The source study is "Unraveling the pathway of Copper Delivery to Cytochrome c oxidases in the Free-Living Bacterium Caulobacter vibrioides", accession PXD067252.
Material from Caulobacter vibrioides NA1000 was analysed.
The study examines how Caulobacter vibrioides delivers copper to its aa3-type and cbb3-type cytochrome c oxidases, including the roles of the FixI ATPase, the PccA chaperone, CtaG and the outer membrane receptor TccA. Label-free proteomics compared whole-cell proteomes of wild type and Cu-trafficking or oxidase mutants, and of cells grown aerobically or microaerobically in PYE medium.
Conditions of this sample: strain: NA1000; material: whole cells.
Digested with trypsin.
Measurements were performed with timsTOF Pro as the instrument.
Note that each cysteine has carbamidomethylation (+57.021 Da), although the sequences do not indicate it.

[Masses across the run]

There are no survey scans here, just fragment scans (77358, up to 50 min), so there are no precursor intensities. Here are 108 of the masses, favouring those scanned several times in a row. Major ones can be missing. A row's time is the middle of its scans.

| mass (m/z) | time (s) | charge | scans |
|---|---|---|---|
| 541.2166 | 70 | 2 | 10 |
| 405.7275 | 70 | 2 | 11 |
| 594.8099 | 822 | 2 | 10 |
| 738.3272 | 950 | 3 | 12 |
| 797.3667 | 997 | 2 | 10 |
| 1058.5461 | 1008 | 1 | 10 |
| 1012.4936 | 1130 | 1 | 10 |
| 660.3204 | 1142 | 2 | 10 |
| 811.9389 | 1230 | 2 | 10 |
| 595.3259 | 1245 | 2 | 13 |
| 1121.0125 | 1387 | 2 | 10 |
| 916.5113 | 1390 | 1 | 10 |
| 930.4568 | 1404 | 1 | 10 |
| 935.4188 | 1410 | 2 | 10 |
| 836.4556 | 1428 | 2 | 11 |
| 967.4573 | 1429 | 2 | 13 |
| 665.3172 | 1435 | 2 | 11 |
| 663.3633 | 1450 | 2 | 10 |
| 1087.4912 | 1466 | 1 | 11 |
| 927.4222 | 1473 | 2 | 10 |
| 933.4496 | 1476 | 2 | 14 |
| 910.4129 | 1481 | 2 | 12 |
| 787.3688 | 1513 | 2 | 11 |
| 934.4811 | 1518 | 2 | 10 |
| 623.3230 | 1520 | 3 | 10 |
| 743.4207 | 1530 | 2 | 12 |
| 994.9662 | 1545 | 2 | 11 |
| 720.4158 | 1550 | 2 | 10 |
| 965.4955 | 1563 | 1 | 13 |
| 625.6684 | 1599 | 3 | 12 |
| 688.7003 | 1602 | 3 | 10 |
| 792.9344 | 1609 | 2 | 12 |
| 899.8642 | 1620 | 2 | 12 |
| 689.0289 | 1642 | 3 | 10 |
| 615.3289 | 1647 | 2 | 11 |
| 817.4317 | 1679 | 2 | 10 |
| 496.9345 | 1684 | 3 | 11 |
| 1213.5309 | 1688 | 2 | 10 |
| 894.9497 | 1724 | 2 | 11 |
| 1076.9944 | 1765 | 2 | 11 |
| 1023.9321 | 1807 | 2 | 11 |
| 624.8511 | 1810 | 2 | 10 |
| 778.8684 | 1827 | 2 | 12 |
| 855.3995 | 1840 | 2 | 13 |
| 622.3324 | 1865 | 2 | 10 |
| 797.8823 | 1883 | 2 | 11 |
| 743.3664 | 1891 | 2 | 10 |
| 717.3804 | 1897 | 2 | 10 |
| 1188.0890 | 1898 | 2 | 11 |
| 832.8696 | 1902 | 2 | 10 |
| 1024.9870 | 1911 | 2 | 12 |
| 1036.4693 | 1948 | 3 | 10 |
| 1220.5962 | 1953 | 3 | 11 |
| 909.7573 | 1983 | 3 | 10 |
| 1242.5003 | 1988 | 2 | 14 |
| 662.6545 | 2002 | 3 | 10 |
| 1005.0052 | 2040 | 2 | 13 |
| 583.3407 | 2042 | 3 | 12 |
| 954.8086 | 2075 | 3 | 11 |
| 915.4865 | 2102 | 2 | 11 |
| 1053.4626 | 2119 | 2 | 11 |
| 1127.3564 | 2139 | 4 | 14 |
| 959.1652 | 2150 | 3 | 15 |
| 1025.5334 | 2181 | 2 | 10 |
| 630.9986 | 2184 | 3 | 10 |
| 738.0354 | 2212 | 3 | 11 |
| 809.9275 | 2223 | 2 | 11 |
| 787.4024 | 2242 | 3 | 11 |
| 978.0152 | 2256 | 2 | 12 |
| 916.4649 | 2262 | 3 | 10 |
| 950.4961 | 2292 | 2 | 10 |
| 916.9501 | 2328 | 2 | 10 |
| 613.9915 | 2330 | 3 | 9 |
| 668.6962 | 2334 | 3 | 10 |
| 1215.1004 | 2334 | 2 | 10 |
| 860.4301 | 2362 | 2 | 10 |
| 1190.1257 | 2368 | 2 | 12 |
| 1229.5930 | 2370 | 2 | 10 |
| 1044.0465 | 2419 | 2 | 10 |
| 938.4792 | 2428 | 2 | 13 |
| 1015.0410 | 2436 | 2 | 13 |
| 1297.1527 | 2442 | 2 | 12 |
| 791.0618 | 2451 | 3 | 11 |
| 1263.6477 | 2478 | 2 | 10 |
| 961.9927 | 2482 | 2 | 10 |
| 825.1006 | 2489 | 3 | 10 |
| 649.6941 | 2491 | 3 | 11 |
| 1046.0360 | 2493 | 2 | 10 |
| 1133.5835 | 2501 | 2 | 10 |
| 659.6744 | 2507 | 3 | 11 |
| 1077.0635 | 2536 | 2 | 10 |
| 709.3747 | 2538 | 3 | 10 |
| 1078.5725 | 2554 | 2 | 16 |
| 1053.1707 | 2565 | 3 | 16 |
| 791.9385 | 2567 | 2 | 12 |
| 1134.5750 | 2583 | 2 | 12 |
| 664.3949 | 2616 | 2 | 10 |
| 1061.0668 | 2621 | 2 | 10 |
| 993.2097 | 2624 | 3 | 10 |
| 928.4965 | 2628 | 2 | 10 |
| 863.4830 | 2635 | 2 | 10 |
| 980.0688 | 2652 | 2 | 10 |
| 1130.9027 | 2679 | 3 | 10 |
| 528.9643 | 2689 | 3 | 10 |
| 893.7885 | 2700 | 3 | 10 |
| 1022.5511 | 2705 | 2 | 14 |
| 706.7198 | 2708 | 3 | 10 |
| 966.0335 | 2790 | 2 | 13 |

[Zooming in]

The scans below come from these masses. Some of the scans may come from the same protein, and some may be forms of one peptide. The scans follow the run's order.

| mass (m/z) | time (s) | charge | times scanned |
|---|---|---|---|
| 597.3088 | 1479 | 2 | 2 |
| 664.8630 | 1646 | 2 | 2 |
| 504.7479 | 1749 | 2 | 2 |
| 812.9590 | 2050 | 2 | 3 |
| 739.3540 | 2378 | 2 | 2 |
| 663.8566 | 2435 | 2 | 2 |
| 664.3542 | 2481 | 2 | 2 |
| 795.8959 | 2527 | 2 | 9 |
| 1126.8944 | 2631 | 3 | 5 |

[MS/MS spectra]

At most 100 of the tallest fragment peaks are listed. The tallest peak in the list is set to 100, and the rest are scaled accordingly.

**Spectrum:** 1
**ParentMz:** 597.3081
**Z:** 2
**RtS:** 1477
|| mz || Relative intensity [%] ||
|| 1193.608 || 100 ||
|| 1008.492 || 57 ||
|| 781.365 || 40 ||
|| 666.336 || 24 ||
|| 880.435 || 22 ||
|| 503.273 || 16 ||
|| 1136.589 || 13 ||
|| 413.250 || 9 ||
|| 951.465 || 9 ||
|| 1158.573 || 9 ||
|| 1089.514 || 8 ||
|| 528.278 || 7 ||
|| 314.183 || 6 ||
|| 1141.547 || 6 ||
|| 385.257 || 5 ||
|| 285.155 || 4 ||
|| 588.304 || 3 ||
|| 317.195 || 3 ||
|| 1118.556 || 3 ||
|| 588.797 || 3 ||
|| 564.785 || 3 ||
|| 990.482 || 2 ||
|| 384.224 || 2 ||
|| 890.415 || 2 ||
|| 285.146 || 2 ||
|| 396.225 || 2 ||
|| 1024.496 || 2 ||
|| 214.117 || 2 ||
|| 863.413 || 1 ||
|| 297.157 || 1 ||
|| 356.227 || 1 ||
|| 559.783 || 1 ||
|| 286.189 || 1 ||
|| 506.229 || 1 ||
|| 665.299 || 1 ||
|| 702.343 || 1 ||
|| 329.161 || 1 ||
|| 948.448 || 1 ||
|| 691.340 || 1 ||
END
Interpreted peaks: 317.20 = y3 | 503.27 = y4 | 666.34 = y5 | 781.37 = y6 | 880.44 = y7 | 951.47 = y8 | 1008.49 = y9 | 1136.59 = y10 | 314.18 = b4 | 413.25 = b5 | 528.28 = b6 | 691.34 = b7 | 948.45 = b9 | 863.41 = y7-NH3 | 990.48 = y9-H2O | 297.16 = b4-NH3 | 396.23 = b5-NH3 | 286.19 = a4 | 385.26 = a5 | 588.30 = p-H2O^2 | 588.80 = p-NH3^2 | 1193.61 = p | 329.16 = int(WAA) | 356.23 = int(KGAV)
Putative peptide: GKGAVDYWAAR
P(correct): 0.99

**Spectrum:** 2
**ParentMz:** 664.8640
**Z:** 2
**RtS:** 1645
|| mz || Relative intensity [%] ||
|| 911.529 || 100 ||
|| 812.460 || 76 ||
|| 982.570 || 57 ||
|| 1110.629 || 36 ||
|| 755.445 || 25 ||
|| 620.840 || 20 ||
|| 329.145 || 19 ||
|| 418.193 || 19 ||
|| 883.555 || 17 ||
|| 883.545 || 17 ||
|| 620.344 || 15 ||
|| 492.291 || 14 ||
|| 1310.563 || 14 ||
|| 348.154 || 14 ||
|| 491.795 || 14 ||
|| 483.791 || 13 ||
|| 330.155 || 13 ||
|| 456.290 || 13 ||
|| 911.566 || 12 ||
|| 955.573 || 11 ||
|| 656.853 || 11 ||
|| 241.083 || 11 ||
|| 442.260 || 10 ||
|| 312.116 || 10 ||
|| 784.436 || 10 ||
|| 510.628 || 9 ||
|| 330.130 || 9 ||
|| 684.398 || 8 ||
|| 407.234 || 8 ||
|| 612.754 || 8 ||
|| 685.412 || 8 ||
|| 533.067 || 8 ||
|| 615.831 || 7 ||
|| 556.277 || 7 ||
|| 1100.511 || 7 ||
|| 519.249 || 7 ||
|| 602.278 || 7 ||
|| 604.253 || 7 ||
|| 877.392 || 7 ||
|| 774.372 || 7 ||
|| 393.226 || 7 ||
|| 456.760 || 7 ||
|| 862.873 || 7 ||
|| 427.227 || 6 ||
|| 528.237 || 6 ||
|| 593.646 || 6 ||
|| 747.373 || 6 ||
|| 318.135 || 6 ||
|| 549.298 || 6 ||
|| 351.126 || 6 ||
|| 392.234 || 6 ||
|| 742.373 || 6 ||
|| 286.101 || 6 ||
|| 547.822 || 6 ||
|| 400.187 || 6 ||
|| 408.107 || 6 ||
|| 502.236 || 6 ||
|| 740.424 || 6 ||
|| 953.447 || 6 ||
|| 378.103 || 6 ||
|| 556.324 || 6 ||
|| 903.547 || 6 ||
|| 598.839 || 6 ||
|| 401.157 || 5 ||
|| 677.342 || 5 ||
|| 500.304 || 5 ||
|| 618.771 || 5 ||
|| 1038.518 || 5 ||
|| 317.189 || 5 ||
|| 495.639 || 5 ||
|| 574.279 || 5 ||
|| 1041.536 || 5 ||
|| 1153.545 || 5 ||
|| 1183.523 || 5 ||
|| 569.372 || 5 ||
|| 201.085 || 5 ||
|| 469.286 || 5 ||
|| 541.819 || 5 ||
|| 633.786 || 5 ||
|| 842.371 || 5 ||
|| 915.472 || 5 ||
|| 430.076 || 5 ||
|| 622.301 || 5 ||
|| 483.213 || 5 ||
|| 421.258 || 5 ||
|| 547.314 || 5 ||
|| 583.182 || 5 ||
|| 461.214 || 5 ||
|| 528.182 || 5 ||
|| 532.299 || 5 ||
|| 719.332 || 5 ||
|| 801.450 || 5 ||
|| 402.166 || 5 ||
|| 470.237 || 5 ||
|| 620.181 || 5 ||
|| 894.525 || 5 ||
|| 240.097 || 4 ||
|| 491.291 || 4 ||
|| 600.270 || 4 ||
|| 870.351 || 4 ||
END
Interpreted peaks: 418.19 = y4 | 574.28 = y6 | 456.29 = b4 | 569.37 = b5 | 684.40 = b6 | 755.45 = b7 | 812.46 = b8 | 911.53 = b9 | 982.57 = b10 | 491.80 = b10^2 | 1110.63 = b11 | 620.34 = b12^2 | 201.09 = y2-H2O | 329.15 = y3-H2O | 330.13 = y3-NH3 | 400.19 = y4-H2O | 556.28 = y6-H2O | 547.31 = b11-NH3^2 | 620.84 = b12^2+i
Putative peptide: VVTRIDAGVAQEA
P(correct): 0.99

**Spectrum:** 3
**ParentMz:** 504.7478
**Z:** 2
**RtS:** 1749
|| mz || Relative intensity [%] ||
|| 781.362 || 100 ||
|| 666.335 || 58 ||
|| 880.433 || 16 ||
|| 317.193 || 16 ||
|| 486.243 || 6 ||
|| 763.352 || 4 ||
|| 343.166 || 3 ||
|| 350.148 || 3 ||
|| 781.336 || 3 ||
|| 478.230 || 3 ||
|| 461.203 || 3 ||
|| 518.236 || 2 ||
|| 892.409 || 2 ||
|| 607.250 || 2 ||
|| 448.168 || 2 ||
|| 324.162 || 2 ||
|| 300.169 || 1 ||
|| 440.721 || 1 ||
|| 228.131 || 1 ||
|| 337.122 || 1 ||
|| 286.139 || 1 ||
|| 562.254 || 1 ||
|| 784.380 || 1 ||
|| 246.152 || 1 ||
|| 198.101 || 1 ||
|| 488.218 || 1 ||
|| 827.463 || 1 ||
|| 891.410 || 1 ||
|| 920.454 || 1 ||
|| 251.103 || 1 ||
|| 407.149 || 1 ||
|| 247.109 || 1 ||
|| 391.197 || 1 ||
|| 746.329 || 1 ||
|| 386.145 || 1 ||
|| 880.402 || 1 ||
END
Compared with scan 1, this peptide measures about 185.12 Da lighter. Recurring here: scan 1's y3, y5, y6 and y7. Shifted by that mass: scan 1's b5 to 228.13 (b3 here), b6 to 343.17 (b4 here).
Interpreted peaks: 246.15 = y2 | 317.19 = y3 | 666.34 = y5 | 781.36 = y6 | 880.43 = y7 | 440.72 = y7^2 | 228.13 = b3 | 343.17 = b4 | 763.35 = b7 | 300.17 = y3-NH3 | 486.24 = y4-NH3 | 488.22 = b5-H2O | 286.14 = int(AVD) | 350.15 = int(YW)
Putative peptide: GAVDYWAAR
P(correct): 0.99

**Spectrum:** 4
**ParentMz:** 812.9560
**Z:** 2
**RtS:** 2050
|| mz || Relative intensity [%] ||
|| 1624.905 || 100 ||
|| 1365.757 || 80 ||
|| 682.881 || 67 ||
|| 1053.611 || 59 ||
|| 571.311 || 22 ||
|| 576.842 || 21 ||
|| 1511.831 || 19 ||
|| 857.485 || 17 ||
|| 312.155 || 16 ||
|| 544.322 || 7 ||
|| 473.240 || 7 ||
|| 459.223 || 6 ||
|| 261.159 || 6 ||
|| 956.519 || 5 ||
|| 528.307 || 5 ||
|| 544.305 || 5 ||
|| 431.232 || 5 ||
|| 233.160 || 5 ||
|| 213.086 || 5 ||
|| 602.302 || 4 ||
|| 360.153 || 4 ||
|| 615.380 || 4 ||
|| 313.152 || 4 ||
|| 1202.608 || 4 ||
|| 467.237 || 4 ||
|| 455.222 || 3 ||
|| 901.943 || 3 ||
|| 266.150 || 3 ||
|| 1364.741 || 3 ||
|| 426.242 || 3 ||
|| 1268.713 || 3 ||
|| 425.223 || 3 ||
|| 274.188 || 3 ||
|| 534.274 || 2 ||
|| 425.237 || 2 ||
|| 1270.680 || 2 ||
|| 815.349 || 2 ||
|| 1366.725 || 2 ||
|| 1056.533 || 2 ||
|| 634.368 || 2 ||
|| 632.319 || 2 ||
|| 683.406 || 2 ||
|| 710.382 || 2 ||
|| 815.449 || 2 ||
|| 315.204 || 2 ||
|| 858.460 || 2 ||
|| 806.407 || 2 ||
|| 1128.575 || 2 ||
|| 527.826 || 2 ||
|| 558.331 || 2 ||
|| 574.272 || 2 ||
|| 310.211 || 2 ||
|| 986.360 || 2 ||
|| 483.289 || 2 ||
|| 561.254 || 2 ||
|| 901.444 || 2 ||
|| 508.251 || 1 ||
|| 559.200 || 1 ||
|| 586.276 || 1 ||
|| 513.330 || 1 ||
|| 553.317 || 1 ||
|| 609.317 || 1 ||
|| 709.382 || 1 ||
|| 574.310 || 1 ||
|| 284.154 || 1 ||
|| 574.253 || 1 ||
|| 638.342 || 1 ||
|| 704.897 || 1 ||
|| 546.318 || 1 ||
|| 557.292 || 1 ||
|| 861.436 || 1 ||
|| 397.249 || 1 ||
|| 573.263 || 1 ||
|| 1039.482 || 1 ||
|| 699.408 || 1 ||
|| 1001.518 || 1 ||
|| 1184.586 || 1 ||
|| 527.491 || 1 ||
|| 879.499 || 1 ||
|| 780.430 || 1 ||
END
Interpreted peaks: 274.19 = y2 | 571.31 = y5 | 699.41 = y6 | 857.49 = y8 | 1053.61 = y10 | 576.84 = y11^2 | 1364.74 = y13 | 682.88 = y13^2 | 1511.83 = y14 | 261.16 = b2 | 473.24 = b4 | 553.32 = y5-H2O | 455.22 = b4-H2O | 1624.91 = p | 312.16 = int(PDV) | 360.15 = int(FPD) | 459.22 = int(FPDV) | 483.29 = int(PVTGK)
Putative peptide: IFPDVPVTGKPAEVR
P(correct): 0.99

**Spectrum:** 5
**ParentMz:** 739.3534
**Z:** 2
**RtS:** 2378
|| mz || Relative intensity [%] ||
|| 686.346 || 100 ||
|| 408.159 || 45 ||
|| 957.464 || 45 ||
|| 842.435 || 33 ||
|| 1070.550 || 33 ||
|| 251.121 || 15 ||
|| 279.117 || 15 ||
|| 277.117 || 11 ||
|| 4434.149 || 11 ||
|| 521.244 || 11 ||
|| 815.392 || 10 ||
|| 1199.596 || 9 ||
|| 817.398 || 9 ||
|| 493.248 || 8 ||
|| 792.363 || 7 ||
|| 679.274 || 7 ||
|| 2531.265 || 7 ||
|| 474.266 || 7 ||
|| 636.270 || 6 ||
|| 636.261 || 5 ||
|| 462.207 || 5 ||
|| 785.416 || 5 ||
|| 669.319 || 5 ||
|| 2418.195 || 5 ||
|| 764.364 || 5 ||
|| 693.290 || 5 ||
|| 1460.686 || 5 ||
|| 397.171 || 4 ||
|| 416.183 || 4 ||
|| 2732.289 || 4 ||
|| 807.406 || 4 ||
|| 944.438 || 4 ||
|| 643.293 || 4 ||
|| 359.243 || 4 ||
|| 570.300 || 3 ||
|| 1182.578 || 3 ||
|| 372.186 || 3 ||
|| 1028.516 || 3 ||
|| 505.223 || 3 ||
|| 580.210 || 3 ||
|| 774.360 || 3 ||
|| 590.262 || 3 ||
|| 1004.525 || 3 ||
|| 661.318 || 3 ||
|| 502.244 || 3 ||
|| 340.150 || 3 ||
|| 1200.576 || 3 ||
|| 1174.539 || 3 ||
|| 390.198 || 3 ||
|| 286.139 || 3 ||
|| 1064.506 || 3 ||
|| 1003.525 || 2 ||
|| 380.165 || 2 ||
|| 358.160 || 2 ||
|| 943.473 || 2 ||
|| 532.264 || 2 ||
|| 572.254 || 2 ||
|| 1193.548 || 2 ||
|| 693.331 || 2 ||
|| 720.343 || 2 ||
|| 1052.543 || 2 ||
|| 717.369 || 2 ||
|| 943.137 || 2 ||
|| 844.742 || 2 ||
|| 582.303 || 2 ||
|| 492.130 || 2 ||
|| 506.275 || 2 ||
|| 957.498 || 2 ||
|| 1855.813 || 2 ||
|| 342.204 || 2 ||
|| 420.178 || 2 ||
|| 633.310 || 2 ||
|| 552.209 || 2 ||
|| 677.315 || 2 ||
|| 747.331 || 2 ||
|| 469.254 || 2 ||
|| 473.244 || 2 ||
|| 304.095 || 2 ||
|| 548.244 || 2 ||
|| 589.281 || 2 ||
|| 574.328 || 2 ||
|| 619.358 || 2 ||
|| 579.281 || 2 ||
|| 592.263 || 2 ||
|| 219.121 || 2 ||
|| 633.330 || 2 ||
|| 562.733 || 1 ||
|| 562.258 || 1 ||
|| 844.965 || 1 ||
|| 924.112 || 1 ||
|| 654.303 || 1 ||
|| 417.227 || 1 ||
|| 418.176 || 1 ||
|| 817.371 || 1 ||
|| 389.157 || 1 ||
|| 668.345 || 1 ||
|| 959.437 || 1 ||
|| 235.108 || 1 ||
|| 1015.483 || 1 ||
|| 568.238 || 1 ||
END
Interpreted peaks: 359.24 = y3 | 474.27 = y4 | 686.35 = y6 | 785.42 = y7 | 842.44 = y8 | 957.46 = y9 | 1070.55 = y10 | 1199.60 = y11 | 279.12 = b2 | 408.16 = b3 | 521.24 = b4 | 636.27 = b5 | 693.29 = b6 | 792.36 = b7 | 668.35 = y6-H2O | 669.32 = y6-NH3 | 1052.54 = y10-H2O | 1182.58 = y11-NH3 | 774.36 = b7-H2O | 251.12 = a2 | 380.17 = a3 | 493.25 = a4 | 764.36 = a7 | 277.12 = int(FE) | 286.14 = int(IDG) | 340.15 = int(EID-H2O) | 358.16 = int(EID)
Putative peptide: MFEIDGVPDDIAR
P(correct): 0.99

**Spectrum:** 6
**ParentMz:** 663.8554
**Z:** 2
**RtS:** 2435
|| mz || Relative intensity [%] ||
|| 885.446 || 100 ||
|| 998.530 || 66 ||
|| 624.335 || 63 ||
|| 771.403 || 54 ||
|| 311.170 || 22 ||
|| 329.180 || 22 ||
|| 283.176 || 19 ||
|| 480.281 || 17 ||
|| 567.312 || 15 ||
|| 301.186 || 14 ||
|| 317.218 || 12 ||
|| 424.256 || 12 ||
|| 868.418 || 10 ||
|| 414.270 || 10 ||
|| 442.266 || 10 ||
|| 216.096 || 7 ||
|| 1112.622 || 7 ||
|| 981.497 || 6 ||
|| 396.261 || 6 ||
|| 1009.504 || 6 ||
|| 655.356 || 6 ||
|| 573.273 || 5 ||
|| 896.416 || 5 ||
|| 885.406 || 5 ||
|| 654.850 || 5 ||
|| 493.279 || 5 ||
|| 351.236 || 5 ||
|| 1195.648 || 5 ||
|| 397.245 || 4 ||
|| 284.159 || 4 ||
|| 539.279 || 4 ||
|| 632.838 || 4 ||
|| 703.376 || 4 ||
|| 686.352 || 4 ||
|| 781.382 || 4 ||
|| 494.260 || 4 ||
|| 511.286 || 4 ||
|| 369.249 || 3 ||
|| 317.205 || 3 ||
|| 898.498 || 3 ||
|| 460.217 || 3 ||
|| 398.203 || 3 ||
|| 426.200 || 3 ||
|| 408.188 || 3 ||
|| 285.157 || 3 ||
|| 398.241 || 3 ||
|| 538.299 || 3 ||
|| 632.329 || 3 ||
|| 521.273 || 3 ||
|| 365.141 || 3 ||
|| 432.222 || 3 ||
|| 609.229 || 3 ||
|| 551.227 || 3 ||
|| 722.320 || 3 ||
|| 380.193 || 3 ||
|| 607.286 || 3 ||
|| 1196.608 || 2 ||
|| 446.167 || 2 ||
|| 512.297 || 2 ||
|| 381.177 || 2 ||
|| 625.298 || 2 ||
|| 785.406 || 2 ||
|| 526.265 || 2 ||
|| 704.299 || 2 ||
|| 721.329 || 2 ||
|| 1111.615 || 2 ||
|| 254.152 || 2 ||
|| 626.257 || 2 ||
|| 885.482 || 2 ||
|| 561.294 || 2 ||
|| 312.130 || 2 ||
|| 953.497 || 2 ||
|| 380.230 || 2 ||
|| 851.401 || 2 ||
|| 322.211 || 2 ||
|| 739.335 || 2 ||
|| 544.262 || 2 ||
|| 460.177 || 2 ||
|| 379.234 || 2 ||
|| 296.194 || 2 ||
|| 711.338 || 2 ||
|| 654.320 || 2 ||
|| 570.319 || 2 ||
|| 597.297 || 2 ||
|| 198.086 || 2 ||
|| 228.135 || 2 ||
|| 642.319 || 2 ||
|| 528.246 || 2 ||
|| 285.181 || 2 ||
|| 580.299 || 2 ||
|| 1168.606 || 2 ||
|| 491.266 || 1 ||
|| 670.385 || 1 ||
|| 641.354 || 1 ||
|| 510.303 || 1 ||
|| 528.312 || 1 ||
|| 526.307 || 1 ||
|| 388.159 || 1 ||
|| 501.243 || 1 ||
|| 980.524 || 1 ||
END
Interpreted peaks: 317.22 = y3 | 480.28 = y4 | 567.31 = y5 | 624.34 = y6 | 771.40 = y7 | 885.45 = y8 | 998.53 = y9 | 1111.62 = y10 | 216.10 = b3 | 329.18 = b4 | 442.27 = b5 | 703.38 = b7 | 868.42 = y8-NH3 | 980.52 = y9-H2O | 981.50 = y9-NH3 | 198.09 = b3-H2O | 311.17 = b4-H2O | 424.26 = b5-H2O | 538.30 = b6-H2O | 539.28 = b6-NH3 | 686.35 = b7-NH3 | 301.19 = a4 | 414.27 = a5 | 654.85 = p-H2O^2 | 228.14 = int(LN) | 432.22 = int(LNFG) | 655.36 = p-H2O^2+i
Putative peptide: GGTLLNFGSYGLK
P(correct): 0.99

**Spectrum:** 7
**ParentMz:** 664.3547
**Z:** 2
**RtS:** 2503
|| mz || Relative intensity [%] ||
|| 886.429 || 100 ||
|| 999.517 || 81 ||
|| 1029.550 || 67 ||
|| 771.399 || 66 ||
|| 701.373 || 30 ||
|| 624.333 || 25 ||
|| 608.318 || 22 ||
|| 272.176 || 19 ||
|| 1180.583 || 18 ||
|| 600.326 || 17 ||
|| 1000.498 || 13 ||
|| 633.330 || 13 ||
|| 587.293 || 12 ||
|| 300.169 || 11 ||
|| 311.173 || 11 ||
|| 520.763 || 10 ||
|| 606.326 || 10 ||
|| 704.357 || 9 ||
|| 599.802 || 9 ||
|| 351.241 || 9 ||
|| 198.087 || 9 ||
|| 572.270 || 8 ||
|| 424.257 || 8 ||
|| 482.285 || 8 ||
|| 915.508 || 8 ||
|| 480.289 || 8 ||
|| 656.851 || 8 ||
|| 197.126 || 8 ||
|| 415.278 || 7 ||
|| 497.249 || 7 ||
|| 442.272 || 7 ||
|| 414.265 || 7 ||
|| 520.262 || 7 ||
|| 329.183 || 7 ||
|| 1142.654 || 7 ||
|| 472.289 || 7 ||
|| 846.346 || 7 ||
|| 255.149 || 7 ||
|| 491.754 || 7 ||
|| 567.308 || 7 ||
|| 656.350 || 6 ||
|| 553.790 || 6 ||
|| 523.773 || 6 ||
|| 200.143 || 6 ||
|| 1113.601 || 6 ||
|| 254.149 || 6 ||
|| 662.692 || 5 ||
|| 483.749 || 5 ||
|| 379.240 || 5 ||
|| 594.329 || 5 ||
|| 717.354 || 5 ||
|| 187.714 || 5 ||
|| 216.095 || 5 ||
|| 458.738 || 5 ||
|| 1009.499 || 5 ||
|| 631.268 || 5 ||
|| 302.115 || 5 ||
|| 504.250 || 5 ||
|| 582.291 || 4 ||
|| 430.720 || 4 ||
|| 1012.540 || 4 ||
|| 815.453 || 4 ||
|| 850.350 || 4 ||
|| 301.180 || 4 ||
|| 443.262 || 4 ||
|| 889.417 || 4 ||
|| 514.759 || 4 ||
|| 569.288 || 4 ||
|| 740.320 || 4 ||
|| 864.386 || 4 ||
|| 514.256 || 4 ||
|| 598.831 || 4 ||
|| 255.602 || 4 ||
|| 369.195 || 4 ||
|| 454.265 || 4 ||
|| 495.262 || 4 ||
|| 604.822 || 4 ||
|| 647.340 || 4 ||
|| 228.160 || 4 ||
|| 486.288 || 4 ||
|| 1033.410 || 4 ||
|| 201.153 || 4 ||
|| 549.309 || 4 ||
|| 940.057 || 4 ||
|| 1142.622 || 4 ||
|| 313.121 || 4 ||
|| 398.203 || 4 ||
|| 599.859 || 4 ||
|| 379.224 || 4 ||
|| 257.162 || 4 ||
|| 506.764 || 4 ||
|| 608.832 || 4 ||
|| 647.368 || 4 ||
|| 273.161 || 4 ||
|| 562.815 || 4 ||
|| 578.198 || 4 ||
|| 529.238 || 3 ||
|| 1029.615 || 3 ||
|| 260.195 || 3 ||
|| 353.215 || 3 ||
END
Relative to scan 6, this peptide measures about 1.00 Da heavier. The peaks in common include that scan's b3, b4, b5, y4, y5, y6 and y7. Moved by the same mass: scan 6's y8 to 886.43, y9 to 999.52.
Interpreted peaks: 260.20 = y2 | 480.29 = y4 | 567.31 = y5 | 624.33 = y6 | 771.40 = y7 | 886.43 = y8 | 999.52 = y9 | 216.10 = b3 | 329.18 = b4 | 442.27 = b5 | 704.36 = b7 | 549.31 = y5-H2O | 606.33 = y6-H2O | 491.75 = y9-NH3^2 | 198.09 = b3-H2O | 311.17 = b4-H2O | 424.26 = b5-H2O
Putative peptide: GGTLLN(deam)FGSYGLK
P(correct): 0.90

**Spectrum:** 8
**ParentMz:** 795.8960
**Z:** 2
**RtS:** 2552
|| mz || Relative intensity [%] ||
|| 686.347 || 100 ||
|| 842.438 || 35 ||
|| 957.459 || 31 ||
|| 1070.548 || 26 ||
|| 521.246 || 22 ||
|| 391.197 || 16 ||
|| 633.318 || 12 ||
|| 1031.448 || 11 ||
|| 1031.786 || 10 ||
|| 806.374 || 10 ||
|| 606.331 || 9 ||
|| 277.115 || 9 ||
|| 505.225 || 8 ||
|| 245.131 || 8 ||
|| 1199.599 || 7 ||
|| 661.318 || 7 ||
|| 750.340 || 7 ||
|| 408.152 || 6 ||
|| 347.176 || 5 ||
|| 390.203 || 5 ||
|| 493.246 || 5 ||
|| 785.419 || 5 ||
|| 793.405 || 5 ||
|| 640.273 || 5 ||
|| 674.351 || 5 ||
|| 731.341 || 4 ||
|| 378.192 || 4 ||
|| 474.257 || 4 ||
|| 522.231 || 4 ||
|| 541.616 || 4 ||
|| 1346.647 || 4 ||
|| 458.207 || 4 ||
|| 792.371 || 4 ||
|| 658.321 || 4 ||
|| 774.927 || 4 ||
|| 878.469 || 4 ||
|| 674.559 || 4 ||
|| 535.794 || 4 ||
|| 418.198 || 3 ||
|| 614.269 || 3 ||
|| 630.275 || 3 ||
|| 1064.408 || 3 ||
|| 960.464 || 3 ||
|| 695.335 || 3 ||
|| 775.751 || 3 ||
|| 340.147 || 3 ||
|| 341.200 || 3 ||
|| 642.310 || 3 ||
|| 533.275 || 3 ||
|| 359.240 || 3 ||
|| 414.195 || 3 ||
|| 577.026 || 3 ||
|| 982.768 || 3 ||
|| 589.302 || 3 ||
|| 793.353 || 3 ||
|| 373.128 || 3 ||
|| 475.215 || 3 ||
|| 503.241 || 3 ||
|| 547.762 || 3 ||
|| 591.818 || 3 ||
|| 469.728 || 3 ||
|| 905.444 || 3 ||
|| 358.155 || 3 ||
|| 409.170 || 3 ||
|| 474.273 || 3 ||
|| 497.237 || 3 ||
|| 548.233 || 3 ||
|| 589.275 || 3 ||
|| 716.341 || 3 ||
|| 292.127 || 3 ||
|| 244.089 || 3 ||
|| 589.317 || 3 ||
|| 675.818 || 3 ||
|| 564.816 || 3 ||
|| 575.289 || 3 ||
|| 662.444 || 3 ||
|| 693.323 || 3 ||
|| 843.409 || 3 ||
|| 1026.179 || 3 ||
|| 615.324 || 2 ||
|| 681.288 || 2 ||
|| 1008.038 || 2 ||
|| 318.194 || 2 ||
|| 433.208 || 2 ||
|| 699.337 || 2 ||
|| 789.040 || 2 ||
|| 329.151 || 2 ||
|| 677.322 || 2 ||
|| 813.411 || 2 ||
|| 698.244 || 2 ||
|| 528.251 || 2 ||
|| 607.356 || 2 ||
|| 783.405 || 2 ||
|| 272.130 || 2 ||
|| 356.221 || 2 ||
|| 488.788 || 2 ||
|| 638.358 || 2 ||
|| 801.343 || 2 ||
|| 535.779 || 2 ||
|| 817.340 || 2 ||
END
Against scan 5, the neutral mass is about 113.09 Da heavier. The peaks in common include that scan's y3, y4, y6, y7, y8, y9, y10 and y11. Shifted by that mass: that scan's b3 to 521.25 (b4 here), b6 to 806.37 (b7 here), b7 to 905.44 (b8 here).
Interpreted peaks: 359.24 = y3 | 474.27 = y4 | 589.30 = y5 | 686.35 = y6 | 785.42 = y7 | 842.44 = y8 | 957.46 = y9 | 1070.55 = y10 | 535.78 = y10^2 | 1199.60 = y11 | 1346.65 = y12 | 245.13 = b2 | 521.25 = b4 | 806.37 = b7 | 905.44 = b8 | 503.24 = b4-H2O | 731.34 = b6-H2O | 493.25 = a4 | 390.20 = int(FEI)
Putative peptide: IMFEIDGVPDDIAR
P(correct): 0.99

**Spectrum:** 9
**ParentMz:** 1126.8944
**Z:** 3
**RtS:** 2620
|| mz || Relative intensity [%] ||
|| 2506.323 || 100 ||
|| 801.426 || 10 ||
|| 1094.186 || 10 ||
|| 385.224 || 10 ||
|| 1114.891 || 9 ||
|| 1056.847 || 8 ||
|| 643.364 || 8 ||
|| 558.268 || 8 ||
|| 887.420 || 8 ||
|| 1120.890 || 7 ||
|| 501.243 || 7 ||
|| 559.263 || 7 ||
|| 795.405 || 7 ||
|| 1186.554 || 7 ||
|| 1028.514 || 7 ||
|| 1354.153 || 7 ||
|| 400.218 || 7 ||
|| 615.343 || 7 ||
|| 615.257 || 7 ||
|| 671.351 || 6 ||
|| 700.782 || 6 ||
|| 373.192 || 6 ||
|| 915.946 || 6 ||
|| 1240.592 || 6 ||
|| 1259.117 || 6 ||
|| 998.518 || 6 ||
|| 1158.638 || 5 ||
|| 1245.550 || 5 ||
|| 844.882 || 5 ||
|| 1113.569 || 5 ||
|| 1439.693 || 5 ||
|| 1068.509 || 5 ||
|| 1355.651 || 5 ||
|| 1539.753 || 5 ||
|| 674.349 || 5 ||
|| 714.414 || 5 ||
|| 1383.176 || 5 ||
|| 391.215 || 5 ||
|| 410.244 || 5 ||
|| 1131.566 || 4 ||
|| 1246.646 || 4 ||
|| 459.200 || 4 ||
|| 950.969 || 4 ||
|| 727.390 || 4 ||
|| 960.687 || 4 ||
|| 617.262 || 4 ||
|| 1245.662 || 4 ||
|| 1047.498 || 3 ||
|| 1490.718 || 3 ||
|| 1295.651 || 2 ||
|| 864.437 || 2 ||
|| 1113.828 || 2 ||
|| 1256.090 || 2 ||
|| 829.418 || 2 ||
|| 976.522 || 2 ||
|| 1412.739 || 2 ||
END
Interpreted peaks: no ion series assigned
Putative peptide: no peptide assigned

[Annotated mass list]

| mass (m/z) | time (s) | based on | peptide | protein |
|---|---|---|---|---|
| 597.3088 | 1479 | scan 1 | GKGAVDYWAAR | rplP |
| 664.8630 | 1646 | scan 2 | VVTRIDAGVAQEA | rplP |
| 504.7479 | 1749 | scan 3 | GAVDYWAAR | rplP |
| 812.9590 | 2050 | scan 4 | IFPDVPVTGKPAEVR | rplP |
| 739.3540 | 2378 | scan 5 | MFEIDGVPDDIAR | rplP |
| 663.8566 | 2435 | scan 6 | GGTLLNFGSYGLK | rplP |
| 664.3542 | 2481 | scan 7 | GGTLLN(deam)FGSYGLK | rplP |
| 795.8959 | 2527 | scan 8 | IMFEIDGVPDDIAR | rplP |
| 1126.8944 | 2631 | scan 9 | unknown | - |

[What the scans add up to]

- Scans 1, 2, 3, 4, 5, 6, 7 and 8: 7 peptides of Large ribosomal subunit protein uL16 (rplP, B8H4E1). These scans cover residues 23-35, 68-82, 86-96, 102-115 and 131-143 of its 143 residues.